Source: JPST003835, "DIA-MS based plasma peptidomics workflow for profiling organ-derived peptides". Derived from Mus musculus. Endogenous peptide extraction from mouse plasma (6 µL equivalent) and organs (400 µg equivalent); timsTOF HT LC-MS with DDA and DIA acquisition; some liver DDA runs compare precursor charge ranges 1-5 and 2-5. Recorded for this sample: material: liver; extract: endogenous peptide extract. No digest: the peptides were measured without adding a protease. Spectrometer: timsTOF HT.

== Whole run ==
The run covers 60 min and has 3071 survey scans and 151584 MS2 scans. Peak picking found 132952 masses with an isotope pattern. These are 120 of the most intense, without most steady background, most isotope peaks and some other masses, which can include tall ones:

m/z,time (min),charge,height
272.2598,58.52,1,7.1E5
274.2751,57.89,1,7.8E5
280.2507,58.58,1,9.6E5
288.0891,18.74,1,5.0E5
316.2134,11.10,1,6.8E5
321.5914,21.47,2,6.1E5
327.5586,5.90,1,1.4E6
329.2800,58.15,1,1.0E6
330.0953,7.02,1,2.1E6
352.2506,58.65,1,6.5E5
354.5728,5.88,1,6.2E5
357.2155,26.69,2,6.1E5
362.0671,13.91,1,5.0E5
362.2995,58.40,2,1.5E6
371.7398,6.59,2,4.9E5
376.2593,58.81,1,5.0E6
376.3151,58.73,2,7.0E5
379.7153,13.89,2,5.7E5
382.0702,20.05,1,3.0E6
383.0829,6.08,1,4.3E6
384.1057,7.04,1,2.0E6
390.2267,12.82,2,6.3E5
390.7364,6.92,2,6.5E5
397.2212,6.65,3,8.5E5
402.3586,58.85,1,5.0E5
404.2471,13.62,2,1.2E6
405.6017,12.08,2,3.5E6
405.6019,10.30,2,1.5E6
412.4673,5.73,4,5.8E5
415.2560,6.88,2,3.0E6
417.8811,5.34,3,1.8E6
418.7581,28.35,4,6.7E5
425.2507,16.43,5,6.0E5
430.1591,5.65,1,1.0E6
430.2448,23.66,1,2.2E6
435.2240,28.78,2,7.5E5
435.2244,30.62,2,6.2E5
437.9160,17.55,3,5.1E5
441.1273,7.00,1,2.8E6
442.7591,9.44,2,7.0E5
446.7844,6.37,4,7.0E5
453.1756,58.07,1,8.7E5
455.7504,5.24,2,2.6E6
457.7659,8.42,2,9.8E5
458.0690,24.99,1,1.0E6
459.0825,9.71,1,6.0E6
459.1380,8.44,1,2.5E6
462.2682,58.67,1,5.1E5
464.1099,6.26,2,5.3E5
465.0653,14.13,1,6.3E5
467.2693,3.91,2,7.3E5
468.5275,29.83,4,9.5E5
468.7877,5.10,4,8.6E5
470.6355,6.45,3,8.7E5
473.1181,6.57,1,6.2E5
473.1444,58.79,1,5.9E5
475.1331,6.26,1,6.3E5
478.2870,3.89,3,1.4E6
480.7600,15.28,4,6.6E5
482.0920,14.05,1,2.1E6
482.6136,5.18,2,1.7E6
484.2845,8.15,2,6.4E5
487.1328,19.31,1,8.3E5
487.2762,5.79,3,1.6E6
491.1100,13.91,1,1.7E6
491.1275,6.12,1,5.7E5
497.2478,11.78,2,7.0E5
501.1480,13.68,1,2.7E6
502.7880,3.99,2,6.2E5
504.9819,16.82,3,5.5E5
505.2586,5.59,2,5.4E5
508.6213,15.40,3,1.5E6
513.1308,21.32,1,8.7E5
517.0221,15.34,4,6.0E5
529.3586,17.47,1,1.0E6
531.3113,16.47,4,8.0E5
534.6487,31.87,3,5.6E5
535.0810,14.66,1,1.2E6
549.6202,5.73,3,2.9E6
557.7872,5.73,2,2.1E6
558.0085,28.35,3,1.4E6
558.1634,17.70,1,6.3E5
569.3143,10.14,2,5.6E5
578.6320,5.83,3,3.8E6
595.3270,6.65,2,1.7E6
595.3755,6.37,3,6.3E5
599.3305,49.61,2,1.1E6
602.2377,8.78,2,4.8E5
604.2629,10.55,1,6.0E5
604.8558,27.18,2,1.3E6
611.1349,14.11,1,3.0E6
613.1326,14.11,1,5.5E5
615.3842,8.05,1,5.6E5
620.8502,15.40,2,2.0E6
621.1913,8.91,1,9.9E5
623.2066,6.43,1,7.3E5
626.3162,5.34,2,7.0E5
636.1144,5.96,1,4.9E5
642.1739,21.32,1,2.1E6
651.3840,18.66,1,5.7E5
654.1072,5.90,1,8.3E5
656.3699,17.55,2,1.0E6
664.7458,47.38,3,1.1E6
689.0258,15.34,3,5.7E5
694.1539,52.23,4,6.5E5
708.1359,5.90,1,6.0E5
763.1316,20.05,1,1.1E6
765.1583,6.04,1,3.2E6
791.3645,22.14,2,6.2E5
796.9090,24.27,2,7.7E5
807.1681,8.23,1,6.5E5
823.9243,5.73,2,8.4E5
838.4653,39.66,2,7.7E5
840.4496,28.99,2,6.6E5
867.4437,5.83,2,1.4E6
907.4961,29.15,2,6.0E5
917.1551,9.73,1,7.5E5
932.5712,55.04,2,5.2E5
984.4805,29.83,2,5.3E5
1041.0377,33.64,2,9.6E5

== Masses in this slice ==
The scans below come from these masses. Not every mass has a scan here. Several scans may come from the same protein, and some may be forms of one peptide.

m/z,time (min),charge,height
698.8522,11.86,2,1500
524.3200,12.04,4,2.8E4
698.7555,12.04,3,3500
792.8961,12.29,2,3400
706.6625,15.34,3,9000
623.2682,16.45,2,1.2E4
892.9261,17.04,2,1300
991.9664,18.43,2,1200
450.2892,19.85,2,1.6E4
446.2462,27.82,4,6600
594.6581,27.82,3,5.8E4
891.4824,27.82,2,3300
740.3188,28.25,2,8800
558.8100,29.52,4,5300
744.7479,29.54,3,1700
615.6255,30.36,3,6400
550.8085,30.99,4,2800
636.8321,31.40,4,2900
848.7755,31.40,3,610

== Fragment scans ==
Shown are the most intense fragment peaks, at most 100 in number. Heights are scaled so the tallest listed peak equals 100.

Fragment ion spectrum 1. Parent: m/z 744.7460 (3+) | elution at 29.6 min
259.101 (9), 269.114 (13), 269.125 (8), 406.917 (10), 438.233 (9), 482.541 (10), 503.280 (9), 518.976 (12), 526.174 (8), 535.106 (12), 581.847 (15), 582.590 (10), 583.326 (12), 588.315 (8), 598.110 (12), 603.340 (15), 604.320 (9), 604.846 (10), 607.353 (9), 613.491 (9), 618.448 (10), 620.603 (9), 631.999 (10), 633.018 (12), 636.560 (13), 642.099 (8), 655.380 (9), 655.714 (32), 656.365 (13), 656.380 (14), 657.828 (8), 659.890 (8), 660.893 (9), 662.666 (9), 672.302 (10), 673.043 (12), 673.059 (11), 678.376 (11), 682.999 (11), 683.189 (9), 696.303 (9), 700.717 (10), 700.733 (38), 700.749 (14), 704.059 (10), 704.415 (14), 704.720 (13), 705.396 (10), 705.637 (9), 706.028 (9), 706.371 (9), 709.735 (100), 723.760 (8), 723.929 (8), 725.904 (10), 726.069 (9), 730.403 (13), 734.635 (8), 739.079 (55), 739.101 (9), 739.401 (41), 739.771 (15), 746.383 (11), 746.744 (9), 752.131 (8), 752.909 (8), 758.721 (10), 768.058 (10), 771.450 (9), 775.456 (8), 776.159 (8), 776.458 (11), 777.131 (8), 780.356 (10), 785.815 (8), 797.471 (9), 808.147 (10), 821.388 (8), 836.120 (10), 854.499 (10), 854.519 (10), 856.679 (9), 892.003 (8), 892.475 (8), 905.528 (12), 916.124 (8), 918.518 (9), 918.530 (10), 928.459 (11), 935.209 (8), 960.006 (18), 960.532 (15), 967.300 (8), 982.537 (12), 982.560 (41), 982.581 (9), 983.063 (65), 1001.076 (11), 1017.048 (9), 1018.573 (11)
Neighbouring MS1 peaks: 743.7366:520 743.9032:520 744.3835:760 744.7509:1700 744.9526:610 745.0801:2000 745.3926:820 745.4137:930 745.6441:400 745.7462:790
Peptide candidates:
- TVLHKVKDFHLKFLEQYS | very likely
Protein: Alanine aminotransferase 2 (Gpt2, Q8BGT5)
Ion assignments: 269.11 = y2 | 960.01 = y15 2+ | 603.34 = b10 2+ | 659.89 = b11 2+ | 723.93 = b12 2+ | 797.47 = b13 2+ | 918.53 = b15 2+ | 982.56 = b16 2+ | 739.08 = p-NH3 3+ | 983.06 = b16 2+ 13C

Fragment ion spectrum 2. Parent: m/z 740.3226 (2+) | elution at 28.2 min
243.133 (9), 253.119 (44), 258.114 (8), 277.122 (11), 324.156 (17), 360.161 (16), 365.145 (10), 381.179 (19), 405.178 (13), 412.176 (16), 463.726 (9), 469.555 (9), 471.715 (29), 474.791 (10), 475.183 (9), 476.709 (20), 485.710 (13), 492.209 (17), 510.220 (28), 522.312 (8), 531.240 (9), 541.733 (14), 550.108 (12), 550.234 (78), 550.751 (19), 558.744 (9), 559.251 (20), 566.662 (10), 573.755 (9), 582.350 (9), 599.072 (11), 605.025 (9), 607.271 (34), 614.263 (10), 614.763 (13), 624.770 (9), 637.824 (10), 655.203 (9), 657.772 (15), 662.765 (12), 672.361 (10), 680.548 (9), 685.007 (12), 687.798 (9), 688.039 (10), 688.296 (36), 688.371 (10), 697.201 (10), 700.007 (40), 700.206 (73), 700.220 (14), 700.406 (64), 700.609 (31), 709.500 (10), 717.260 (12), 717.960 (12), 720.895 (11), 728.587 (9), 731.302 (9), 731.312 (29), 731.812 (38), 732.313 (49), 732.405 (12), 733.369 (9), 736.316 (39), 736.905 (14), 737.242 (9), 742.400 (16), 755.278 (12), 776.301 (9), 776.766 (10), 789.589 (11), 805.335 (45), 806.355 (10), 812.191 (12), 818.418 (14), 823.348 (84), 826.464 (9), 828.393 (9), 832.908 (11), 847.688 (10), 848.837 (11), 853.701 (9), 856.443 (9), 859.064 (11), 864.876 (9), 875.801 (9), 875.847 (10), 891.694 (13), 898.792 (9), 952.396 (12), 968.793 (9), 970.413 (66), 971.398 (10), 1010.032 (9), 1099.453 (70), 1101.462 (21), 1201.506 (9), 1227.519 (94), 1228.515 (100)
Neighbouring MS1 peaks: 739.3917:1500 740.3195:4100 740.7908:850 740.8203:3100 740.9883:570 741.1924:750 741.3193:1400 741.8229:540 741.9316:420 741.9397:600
Peptide candidates:
- PPEPGEESFEQFS | near certain
Protein: Alanine aminotransferase 2 (Gpt2, Q8BGT5)
Ion assignments: 253.12 = y2 | 381.18 = y3 | 510.22 = y4 | 324.16 = b3 | 607.27 = b6 | 736.32 = b7 | 823.35 = b8 | 970.41 = b9 | 1099.45 = b10 | 1227.52 = b11 | 492.21 = y4-H2O | 805.34 = b8-H2O | 731.31 = p-H2O 2+ | 731.81 = p-NH3 2+ | 405.18 = int(FEQ) | 732.31 = p-NH3 2+ 13C | 1228.52 = b11 13C

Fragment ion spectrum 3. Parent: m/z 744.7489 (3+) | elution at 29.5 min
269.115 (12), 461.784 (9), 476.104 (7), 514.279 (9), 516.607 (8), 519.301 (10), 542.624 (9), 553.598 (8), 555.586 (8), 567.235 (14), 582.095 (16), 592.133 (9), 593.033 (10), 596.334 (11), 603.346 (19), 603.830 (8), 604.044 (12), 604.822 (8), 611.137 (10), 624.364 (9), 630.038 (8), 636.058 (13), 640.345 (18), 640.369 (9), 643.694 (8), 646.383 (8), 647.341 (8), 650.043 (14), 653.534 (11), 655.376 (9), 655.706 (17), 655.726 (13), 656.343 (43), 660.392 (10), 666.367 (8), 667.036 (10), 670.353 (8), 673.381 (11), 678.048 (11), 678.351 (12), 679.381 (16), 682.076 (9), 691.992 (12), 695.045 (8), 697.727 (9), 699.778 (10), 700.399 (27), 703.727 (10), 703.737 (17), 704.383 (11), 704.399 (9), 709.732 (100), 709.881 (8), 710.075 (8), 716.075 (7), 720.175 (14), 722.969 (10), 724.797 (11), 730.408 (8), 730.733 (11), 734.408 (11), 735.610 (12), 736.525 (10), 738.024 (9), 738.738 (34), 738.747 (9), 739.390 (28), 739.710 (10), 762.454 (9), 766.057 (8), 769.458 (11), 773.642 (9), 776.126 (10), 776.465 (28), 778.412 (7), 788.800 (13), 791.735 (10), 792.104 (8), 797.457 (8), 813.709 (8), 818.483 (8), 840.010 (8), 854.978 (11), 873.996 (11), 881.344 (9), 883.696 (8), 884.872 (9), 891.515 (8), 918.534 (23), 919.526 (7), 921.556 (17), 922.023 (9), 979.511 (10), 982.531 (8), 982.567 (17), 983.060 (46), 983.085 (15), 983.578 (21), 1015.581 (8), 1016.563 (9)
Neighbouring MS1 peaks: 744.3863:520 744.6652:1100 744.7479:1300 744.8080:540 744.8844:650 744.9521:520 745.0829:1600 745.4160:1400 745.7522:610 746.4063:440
Same precursor as scan 1 and at about the same time. Shared peaks include scan 1's b10 2+, b15 2+, b16 2+ and y2.
Peptide candidates:
- TVLHKVKDFHLKFLEQYS | very likely
Protein: Alanine aminotransferase 2 (Gpt2, Q8BGT5)
Ion assignments: 269.12 = y2 | 514.28 = y8 2+ | 656.34 = y10 2+ | 640.35 = y15 3+ | 1016.56 = y16 2+ | 921.56 = b8 | 603.35 = b10 2+ | 918.53 = b15 2+ | 982.57 = b16 2+ | 647.34 = y10-H2O 2+ | 738.74 = p-H2O 3+

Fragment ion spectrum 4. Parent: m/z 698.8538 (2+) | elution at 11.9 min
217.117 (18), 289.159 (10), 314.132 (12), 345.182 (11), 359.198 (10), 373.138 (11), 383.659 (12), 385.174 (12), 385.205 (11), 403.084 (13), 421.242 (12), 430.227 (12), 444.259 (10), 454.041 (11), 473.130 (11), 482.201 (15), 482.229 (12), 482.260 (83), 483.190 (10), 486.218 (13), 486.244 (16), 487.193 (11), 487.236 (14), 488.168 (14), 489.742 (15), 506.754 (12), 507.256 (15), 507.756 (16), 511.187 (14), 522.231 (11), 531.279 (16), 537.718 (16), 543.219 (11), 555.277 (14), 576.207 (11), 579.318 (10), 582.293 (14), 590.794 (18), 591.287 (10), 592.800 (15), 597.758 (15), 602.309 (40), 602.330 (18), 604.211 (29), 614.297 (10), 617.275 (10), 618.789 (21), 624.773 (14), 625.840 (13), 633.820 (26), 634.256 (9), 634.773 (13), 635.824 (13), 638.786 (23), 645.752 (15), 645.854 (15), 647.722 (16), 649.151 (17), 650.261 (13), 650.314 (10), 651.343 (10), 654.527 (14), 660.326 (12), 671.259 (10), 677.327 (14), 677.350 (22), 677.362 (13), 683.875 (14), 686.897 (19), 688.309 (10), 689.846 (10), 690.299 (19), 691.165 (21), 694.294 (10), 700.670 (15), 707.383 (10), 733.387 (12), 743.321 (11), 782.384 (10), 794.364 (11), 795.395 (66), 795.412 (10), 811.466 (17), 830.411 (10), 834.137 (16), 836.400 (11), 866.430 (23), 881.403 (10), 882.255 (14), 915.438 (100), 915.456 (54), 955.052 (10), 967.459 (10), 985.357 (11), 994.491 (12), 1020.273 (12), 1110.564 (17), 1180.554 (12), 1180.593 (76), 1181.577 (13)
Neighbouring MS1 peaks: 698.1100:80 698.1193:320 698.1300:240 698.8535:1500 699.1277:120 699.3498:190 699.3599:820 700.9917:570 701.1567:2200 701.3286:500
Peptide candidates:
- KETATAPTDPPAPT | near certain
Protein: ATP-dependent Clp protease proteolytic subunit, mitochondrial (Clpp, O88696)
Ion assignments: 217.12 = y2 | 385.21 = y4 | 482.26 = y5 | 795.40 = y8 | 866.43 = y9 | 967.46 = y10 | 359.20 = b3 | 430.23 = b4 | 531.28 = b5 | 602.31 = b6 | 915.44 = b9 | 506.75 = b10 2+ | 555.28 = b11 2+ | 1180.59 = b12 | 590.79 = b12 2+ | 994.49 = b10-H2O | 582.29 = b12-NH3 2+ | 689.85 = p-H2O 2+ | 314.13 = int(PTD)

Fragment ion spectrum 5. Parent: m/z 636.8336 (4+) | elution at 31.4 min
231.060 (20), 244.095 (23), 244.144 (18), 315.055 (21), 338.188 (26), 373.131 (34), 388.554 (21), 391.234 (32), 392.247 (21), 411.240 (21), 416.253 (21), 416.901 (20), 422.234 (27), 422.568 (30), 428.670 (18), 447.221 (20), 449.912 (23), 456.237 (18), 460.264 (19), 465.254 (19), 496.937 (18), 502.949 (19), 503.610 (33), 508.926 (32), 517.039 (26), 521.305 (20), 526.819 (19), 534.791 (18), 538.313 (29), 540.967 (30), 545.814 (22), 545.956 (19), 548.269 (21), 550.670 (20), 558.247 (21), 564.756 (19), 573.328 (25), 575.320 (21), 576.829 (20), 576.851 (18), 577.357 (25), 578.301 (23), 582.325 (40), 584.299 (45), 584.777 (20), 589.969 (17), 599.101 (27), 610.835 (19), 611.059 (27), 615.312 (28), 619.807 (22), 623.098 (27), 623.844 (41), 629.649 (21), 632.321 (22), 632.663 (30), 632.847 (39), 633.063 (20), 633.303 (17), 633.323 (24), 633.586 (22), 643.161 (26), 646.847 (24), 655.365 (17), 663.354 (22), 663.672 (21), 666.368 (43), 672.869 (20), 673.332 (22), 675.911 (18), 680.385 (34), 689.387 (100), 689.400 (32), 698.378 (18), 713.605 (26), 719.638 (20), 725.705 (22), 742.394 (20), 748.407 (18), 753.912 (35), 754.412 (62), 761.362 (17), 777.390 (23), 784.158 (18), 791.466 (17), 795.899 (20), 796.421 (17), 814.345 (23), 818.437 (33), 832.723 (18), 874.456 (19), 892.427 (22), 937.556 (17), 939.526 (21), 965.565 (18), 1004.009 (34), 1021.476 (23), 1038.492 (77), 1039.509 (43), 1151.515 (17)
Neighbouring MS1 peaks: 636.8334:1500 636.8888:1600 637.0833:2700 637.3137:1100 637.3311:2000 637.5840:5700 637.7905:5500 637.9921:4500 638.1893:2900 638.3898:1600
Peptide candidates:
- SHLARMKIPETLEEDQQFMLK | near certain
Protein: Translocation protein SEC63 homolog (Sec63, Q8VHE0)
Ion assignments: 391.23 = y3 | 538.31 = y4 | 666.37 = y5 | 1038.49 = y8 | 338.19 = b3 | 937.56 = b8 | 582.33 = b10 2+ | 388.55 = b10 3+ | 632.85 = b11 2+ | 422.23 = b11 3+ | 689.39 = b12 2+ | 753.91 = b13 2+ | 502.95 = b13 3+ | 818.44 = b14 2+ | 545.96 = b14 3+ | 584.30 = b15 3+ | 1004.01 = b17 2+ | 777.39 = y6-NH3 | 892.43 = y7-NH3 | 1021.48 = y8-NH3 | 460.26 = b8-H2O 2+ | 573.33 = b10-H2O 2+ | 623.84 = b11-H2O 2+ | 680.39 = b12-H2O 2+ | 632.32 = p-H2O 4+ | 422.57 = b11 3+ 13C | 754.41 = b13 2+ 13C

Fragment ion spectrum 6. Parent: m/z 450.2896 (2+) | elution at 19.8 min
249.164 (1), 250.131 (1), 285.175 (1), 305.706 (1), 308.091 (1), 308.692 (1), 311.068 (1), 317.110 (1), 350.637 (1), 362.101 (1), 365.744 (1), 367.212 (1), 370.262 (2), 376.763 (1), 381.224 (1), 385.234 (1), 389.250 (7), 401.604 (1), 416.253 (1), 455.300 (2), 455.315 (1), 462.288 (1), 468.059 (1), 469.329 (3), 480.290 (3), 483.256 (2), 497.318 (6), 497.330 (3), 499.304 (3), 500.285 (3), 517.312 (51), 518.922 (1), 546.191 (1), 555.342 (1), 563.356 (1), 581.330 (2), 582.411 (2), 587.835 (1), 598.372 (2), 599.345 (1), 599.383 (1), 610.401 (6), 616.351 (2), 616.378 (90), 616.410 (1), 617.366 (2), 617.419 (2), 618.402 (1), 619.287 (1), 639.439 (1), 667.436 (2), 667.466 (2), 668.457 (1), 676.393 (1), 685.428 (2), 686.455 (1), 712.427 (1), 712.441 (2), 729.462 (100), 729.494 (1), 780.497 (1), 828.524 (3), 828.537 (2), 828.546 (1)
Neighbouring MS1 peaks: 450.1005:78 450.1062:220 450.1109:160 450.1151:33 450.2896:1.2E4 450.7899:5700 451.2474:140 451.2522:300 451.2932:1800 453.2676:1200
Peptide candidates:
- AVIVQRLT | near certain
Protein: NSFL1 cofactor p47 (Nsfl1c, Q9CZ44)
Ion assignments: 389.25 = y3 | 517.31 = y4 | 616.38 = y5 | 308.69 = y5 2+ | 729.46 = y6 | 828.52 = y7 | 667.44 = b6 | 780.50 = b7 | 499.30 = y4-H2O | 500.29 = y4-NH3 | 598.37 = y5-H2O | 599.35 = y5-NH3 | 712.44 = y6-NH3 | 497.32 = int(IVQR)

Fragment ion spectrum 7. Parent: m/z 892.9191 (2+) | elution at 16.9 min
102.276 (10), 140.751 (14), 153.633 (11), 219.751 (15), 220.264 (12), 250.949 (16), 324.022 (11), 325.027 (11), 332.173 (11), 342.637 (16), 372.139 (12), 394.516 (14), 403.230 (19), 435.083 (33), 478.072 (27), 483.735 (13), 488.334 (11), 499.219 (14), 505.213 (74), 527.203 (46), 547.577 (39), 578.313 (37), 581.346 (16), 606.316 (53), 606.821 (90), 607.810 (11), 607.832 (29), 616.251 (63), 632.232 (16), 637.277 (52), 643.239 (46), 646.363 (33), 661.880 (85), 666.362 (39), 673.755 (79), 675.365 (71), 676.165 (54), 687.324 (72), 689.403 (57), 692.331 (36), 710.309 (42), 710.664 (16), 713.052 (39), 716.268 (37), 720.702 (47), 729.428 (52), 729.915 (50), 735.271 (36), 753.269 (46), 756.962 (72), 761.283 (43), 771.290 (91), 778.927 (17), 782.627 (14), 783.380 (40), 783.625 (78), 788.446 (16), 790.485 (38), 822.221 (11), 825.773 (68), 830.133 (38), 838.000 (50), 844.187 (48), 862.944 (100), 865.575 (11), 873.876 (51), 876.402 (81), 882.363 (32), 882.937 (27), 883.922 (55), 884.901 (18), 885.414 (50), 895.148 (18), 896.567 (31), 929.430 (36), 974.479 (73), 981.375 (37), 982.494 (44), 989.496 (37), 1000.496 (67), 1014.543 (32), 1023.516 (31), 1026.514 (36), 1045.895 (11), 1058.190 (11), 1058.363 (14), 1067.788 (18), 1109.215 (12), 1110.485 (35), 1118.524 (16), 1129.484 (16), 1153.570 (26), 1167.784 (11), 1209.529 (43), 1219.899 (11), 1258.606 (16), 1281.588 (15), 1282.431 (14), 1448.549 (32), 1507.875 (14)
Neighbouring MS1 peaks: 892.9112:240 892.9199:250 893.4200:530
Peptide candidates:
- PQDGEDEPELVQKETA | very likely
Protein: ATP-dependent Clp protease proteolytic subunit, mitochondrial (Clpp, O88696)
Ion assignments: 675.37 = y6 | 788.45 = y7 | 1014.54 = y9 | 1258.61 = y11 | 527.20 = b5 | 771.29 = b7 | 1209.53 = b11 | 753.27 = b7-H2O | 883.92 = p-H2O 2+

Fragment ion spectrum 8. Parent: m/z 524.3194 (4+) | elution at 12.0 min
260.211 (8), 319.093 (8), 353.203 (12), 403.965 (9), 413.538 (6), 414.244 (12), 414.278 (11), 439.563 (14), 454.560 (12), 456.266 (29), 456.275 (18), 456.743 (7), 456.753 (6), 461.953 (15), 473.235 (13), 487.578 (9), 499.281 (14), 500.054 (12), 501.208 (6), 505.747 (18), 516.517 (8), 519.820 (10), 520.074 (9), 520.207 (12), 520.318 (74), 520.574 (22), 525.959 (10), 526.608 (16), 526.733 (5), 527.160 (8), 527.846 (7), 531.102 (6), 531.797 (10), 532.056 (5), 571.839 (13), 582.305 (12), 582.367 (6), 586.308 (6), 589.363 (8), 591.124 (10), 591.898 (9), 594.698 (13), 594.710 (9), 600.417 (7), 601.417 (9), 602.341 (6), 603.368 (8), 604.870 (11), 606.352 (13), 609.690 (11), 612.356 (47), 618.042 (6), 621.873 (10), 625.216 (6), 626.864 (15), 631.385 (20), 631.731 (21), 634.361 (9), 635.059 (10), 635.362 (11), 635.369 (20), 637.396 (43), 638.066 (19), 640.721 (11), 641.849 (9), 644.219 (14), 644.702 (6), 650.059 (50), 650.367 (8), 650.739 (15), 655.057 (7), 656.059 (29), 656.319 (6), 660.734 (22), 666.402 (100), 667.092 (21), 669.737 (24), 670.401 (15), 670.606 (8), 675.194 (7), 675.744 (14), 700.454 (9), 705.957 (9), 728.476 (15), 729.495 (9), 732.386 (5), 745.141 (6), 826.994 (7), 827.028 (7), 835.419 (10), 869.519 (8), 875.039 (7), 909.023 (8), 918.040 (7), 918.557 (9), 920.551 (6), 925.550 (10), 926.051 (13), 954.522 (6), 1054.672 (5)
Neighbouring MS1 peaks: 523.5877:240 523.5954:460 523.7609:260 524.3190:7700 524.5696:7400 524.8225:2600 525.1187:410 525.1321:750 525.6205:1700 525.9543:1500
Peptide candidates:
- PSEKDRAKKNLVQRLALK | near certain
Protein: Aquaporin-9 (Aqp9, Q9JJJ3)
Ion assignments: 600.42 = y5 | 728.48 = y6 | 414.28 = y7 2+ | 1054.67 = y9 | 527.85 = y9 2+ | 591.90 = y10 2+ | 827.03 = y14 2+ | 637.40 = y16 3+ | 666.40 = y17 3+ | 500.05 = y17 4+ | 456.75 = b8 2+ | 634.36 = b11 2+ | 456.27 = b12 3+ | 918.04 = b16 2+ | 612.36 = b16 3+ | 650.06 = b17 3+ | 909.02 = b16-H2O 2+ | 519.82 = p-H2O 4+ | 520.07 = p-H2O 4+ 13C

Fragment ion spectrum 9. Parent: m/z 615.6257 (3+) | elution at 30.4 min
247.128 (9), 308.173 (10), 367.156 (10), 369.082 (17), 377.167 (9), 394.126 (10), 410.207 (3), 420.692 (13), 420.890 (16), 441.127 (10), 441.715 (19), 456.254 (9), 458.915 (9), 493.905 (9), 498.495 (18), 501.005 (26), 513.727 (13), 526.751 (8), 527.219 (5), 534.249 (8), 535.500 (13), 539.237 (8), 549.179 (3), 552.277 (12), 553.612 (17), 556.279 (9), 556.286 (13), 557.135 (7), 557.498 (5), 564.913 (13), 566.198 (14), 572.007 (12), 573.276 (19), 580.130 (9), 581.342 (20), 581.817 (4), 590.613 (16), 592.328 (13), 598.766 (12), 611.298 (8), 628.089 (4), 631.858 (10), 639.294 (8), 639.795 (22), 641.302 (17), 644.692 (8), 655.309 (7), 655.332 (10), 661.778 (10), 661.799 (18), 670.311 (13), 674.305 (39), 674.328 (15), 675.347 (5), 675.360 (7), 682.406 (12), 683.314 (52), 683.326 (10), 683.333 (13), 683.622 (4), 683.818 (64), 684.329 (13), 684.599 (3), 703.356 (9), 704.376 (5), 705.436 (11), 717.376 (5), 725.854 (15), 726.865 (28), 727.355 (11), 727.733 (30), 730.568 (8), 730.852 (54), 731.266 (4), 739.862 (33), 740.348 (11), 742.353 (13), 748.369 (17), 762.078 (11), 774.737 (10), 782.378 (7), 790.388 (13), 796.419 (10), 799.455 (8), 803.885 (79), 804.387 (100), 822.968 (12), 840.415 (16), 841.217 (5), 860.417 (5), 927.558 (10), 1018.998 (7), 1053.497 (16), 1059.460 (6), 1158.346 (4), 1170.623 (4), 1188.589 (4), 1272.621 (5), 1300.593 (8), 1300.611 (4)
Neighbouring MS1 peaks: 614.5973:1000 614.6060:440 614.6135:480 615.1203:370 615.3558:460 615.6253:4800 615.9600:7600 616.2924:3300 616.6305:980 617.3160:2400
Peptide candidates:
- VAHFTFHPDPESLQYG | near certain
Protein: 2-oxoisovalerate dehydrogenase subunit beta, mitochondrial (Bckdhb, Q6P3A8)
Ion assignments: 367.16 = y3 | 308.17 = b3 | 556.29 = b5 | 703.36 = b6 | 840.42 = b7 | 526.75 = b9 2+ | 639.80 = b11 2+ | 683.31 = b12 2+ | 739.86 = b13 2+ | 803.89 = b14 2+ | 674.31 = b12-H2O 2+ | 730.85 = b13-H2O 2+ | 675.36 = a6 | 639.29 = int(PDPESL) | 804.39 = b14 2+ 13C

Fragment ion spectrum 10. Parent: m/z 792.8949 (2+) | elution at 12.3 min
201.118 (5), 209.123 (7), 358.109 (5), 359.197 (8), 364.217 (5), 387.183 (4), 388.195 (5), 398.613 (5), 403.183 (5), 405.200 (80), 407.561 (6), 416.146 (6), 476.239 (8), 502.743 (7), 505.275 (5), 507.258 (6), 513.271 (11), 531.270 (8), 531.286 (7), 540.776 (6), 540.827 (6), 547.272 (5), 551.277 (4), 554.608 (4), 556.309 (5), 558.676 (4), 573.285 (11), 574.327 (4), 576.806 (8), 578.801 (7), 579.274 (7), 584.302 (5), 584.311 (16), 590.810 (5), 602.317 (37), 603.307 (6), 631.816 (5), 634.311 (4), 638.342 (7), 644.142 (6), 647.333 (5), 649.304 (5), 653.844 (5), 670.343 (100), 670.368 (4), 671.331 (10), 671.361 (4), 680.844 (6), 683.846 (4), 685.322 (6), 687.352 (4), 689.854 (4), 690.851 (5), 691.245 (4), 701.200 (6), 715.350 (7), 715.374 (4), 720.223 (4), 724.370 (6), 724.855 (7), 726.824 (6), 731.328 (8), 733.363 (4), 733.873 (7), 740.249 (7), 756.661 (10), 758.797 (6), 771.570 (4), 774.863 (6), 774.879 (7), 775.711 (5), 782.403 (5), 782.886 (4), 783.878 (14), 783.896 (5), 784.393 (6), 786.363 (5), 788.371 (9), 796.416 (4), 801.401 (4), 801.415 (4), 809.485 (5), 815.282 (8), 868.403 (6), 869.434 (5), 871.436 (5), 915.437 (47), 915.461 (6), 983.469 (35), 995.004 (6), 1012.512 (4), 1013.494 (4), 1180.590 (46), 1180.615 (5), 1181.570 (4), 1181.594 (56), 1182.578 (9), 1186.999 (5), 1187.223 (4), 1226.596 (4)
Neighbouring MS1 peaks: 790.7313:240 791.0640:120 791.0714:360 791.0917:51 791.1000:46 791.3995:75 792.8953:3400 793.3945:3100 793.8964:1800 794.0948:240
Compared with scan 4, this peptide measures about 188.08 Da heavier. The peaks in common include scan 4's b3, b5, b6, b9 and b12. Shifted by that mass: that scan's y2 to 405.20 (y4 here), y4 to 573.29 (y6 here), y5 to 670.34 (y7 here), y8 to 983.47 (y10 here).
Peptide candidates:
- KETATAPTDPPAPTST | near certain
Protein: ATP-dependent Clp protease proteolytic subunit, mitochondrial (Clpp, O88696)
Ion assignments: 405.20 = y4 | 476.24 = y5 | 573.29 = y6 | 670.34 = y7 | 983.47 = y10 | 1226.60 = y13 | 359.20 = b3 | 531.27 = b5 | 602.32 = b6 | 915.44 = b9 | 1012.51 = b10 | 1180.59 = b12 | 689.85 = b14 2+ | 733.36 = b15 2+ | 387.18 = y4-H2O | 868.40 = y9-H2O | 513.27 = b5-H2O | 584.30 = b6-H2O | 782.40 = b8-H2O | 680.84 = b14-H2O 2+ | 724.37 = b15-H2O 2+ | 724.86 = b15-NH3 2+ | 783.88 = p-H2O 2+ | 784.39 = p-NH3 2+ | 403.18 = int(ETAT) | 1181.59 = b12 13C

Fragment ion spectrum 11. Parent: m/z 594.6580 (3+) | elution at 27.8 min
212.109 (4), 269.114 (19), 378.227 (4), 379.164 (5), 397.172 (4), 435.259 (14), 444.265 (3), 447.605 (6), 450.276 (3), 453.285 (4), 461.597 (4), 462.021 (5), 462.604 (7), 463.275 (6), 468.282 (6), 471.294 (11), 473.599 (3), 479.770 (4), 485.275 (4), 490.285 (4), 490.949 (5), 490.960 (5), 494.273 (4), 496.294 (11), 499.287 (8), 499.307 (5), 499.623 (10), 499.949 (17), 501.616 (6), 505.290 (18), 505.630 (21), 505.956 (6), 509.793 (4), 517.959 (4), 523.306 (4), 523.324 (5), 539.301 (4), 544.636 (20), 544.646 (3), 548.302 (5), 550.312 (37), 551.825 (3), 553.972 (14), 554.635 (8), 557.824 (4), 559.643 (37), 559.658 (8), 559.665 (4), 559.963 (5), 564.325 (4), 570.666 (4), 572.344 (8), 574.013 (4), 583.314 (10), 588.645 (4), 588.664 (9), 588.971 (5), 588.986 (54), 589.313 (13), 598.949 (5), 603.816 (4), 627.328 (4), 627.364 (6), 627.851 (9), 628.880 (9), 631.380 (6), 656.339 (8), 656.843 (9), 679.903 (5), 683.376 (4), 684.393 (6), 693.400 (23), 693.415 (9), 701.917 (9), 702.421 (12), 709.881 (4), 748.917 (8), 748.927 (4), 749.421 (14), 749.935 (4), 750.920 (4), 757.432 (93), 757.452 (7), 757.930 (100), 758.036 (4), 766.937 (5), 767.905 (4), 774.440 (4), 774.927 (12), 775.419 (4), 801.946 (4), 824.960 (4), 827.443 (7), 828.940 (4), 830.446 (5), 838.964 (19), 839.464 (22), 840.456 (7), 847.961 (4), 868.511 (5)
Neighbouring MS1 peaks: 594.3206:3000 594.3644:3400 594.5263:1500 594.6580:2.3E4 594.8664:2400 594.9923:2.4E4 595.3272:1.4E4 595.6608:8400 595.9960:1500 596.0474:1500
Relative to scan 1, this peptide measures about 450.26 Da lighter. Shared peaks include that scan's y2. Shifted by that mass, divided by the ion's charge: scan 1's b13 2+ to 572.34 (b9 2+ here), b15 2+ to 693.40 (b11 2+ here), b16 2+ to 757.43 (b12 2+ here).
Peptide candidates:
- KVKDFHLKFLEQYS | near certain
Protein: Alanine aminotransferase 2 (Gpt2, Q8BGT5)
Ion assignments: 269.11 = y2 | 397.17 = y3 | 656.34 = y10 2+ | 827.44 = y13 2+ | 471.29 = b4 | 868.51 = b7 | 572.34 = b9 2+ | 628.88 = b10 2+ | 693.40 = b11 2+ | 757.43 = b12 2+ | 838.96 = b13 2+ | 379.16 = y3-H2O | 453.29 = b4-H2O | 490.29 = b8-NH3 2+ | 684.39 = b11-H2O 2+ | 748.92 = b12-NH3 2+ | 830.45 = b13-NH3 2+ | 588.65 = p-H2O 3+ | 588.99 = p-NH3 3+ | 656.84 = y10 2+ 13C | 749.42 = b12-NH3 2+ 13C | 757.93 = b12 2+ 13C | 839.46 = b13 2+ 13C

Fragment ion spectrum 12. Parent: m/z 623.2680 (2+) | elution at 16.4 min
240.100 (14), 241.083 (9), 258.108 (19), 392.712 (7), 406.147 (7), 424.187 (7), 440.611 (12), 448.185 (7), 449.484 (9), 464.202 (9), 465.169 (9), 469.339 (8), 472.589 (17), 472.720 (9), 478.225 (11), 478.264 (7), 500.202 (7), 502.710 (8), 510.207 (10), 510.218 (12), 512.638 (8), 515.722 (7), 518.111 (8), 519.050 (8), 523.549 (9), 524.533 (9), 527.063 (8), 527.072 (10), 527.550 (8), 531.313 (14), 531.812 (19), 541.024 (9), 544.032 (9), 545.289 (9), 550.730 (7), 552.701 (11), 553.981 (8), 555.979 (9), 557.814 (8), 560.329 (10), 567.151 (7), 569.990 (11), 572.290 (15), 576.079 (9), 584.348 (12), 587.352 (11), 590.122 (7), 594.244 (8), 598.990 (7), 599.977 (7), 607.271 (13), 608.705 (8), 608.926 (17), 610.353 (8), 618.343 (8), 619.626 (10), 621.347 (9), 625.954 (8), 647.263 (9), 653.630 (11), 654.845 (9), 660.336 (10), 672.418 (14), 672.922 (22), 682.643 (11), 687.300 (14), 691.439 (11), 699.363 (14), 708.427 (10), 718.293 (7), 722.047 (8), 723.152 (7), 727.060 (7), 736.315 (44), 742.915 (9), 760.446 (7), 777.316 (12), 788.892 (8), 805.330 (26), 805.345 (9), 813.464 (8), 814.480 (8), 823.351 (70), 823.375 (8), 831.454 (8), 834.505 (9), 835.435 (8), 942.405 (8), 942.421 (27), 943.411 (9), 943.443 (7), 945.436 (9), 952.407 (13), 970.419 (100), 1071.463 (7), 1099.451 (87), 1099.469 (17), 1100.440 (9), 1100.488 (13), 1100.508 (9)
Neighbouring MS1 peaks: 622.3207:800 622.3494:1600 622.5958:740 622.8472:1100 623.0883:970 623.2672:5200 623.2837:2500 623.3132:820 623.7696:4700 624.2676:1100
Compared with scan 2, this peptide measures about 234.11 Da lighter. Recurring here: that scan's b6, b7, b8, b9 and b10.
Peptide candidates:
- PPEPGEESFEQ | near certain
Protein: Alanine aminotransferase 2 (Gpt2, Q8BGT5)
Ion assignments: 510.22 = y4 | 478.23 = b5 | 607.27 = b6 | 736.32 = b7 | 823.35 = b8 | 970.42 = b9 | 1099.45 = b10 | 258.11 = y2-H2O | 718.29 = b7-H2O | 805.33 = b8-H2O | 952.41 = b9-H2O | 942.42 = a9 | 1071.46 = a10 | 647.26 = int(PGEESF)

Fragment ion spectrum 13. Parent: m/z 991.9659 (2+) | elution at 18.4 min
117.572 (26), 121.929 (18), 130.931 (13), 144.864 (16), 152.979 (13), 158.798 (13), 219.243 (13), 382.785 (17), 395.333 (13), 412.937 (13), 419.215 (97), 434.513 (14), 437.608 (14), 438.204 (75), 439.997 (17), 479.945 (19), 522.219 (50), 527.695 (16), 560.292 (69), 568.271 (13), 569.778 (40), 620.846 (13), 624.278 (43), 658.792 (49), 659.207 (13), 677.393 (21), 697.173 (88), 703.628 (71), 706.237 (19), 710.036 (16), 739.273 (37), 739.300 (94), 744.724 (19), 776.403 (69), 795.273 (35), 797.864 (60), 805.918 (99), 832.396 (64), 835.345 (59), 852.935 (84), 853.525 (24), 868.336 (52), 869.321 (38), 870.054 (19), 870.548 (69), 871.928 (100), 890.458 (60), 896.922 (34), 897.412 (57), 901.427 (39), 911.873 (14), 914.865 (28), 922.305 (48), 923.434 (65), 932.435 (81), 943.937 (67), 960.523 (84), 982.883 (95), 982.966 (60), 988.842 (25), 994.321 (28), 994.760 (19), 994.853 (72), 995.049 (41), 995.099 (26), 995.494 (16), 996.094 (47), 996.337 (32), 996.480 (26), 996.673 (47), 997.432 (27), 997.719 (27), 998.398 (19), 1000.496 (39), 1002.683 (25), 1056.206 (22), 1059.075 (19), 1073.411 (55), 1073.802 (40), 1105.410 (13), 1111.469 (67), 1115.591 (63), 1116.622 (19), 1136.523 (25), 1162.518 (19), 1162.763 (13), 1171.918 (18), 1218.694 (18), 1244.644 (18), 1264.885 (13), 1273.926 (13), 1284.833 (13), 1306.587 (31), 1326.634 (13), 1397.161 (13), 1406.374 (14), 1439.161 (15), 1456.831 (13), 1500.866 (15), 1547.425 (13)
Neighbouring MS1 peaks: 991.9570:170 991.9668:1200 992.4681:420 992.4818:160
Peptide candidates:
- PPQDGEDEPELVQKETAT | likely
Protein: ATP-dependent Clp protease proteolytic subunit, mitochondrial (Clpp, O88696), if the peptide is right
Ion assignments: 776.40 = y7 | 1115.59 = y10 | 1244.64 = y11 | 438.20 = b4 | 624.28 = b6 | 739.30 = b7 | 868.34 = b8 | 1306.59 = b12 | 896.92 = b16 2+ | 932.44 = b17 2+ | 923.43 = b17-H2O 2+ | 982.97 = p-H2O 2+

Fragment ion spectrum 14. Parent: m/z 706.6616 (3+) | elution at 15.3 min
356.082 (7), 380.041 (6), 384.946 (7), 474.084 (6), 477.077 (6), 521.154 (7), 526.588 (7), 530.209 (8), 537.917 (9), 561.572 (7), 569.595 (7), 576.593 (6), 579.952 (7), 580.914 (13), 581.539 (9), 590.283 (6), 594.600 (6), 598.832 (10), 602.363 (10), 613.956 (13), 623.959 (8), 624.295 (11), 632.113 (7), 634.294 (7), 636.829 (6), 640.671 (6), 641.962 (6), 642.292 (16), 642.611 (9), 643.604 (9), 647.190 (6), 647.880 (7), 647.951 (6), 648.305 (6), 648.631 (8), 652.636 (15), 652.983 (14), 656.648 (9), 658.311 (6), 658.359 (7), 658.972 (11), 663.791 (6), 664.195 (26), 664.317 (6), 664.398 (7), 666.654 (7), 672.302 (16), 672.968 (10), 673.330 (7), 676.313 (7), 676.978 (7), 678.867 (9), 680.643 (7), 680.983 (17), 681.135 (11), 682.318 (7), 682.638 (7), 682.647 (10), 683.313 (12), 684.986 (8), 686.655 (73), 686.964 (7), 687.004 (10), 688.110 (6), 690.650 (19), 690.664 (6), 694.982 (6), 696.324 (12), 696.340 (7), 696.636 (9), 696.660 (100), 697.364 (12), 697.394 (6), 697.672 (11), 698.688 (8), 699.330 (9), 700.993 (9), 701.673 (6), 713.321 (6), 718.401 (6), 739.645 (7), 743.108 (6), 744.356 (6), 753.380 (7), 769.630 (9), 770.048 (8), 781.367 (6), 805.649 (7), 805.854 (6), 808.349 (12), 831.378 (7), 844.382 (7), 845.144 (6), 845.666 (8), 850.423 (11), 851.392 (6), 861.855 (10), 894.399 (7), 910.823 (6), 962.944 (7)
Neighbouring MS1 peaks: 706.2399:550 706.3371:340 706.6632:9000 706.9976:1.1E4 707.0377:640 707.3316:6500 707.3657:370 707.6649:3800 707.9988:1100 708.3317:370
Peptide candidates: no reliable match

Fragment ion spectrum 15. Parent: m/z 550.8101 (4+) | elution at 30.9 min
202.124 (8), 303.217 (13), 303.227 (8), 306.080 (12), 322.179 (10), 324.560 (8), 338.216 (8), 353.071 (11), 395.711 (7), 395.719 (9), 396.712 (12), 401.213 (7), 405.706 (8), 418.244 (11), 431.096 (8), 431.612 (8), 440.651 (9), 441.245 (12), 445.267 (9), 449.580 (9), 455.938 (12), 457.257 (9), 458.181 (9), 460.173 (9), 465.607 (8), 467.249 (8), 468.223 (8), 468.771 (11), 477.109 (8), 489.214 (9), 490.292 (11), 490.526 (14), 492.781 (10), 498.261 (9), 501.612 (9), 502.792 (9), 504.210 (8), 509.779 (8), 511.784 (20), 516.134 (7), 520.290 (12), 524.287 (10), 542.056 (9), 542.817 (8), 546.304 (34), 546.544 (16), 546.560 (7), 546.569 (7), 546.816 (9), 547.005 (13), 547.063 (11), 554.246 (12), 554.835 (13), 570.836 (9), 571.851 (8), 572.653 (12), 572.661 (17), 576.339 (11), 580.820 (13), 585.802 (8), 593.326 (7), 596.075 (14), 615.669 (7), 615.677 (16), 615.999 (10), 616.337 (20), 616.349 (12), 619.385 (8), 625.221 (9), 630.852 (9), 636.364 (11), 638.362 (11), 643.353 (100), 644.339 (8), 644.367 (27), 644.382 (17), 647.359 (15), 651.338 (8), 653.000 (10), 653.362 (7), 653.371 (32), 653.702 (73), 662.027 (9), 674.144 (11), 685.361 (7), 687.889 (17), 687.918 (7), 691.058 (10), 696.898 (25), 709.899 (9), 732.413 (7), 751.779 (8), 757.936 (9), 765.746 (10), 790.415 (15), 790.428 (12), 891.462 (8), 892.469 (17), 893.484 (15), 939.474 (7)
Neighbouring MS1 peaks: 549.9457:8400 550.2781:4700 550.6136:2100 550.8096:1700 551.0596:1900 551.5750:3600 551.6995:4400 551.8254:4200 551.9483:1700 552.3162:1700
Peptide candidates:
- EILEEARKAIGVTFPQDKR | near certain
Protein: Trans-1,2-dihydrobenzene-1,2-diol dehydrogenase (Dhdh, Q9DBB8)
Ion assignments: 303.22 = y2 | 418.24 = y3 | 546.30 = y4 | 643.35 = y5 | 322.18 = y5 2+ | 790.42 = y6 | 395.71 = y6 2+ | 891.46 = y7 | 524.29 = y9 2+ | 580.82 = y10 2+ | 616.35 = y11 2+ | 572.65 = y15 3+ | 615.67 = y16 3+ | 653.36 = y17 3+ | 691.06 = y18 3+ | 401.21 = y3-NH3 | 467.25 = b4-H2O | 511.78 = b9-H2O 2+ | 696.90 = b13-H2O 2+ | 546.54 = p-NH3 4+ | 616.00 = y16 3+ 13C | 616.34 = y16 3+ 13C2

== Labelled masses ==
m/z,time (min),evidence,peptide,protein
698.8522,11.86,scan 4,KETATAPTDPPAPT,Clpp
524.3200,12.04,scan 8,PSEKDRAKKNLVQRLALK,Aqp9
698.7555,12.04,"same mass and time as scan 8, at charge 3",PSEKDRAKKNLVQRLALK,Aqp9
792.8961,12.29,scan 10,KETATAPTDPPAPTST,Clpp
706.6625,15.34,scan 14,unlabelled,-
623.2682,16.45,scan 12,PPEPGEESFEQ,Gpt2
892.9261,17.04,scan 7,PQDGEDEPELVQKETA,Clpp
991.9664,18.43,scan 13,PPQDGEDEPELVQKETAT (uncertain),"Clpp, if the peptide is right"
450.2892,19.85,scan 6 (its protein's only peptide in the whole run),AVIVQRLT,Nsfl1c (rests on one peptide)
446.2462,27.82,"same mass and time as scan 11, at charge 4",KVKDFHLKFLEQYS,Gpt2
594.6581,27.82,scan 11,KVKDFHLKFLEQYS,Gpt2
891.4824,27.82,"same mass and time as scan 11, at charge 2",KVKDFHLKFLEQYS,Gpt2
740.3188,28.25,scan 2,PPEPGEESFEQFS,Gpt2
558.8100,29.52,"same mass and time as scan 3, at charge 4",TVLHKVKDFHLKFLEQYS,Gpt2
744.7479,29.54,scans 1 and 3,TVLHKVKDFHLKFLEQYS,Gpt2
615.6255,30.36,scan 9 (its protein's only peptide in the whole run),VAHFTFHPDPESLQYG,Bckdhb (rests on one peptide)
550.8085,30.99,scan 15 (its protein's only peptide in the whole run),EILEEARKAIGVTFPQDKR,Dhdh (rests on one peptide)
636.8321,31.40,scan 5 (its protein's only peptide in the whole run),SHLARMKIPETLEEDQQFMLK,Sec63 (rests on one peptide)
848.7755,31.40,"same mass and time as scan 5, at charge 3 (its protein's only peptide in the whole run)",SHLARMKIPETLEEDQQFMLK,Sec63 (rests on one peptide)

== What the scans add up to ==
- Scans 1, 2, 3, 11 and 12: 4 peptides of Alanine aminotransferase 2 (Gpt2, Q8BGT5). These scans cover residues 390-402 and 505-522 of its 522 residues.
- Scans 4, 7 and 10: 3 peptides of ATP-dependent Clp protease proteolytic subunit, mitochondrial (Clpp, O88696). These scans cover residues 245-272 of its 272 residues. Scan 13 may belong here too.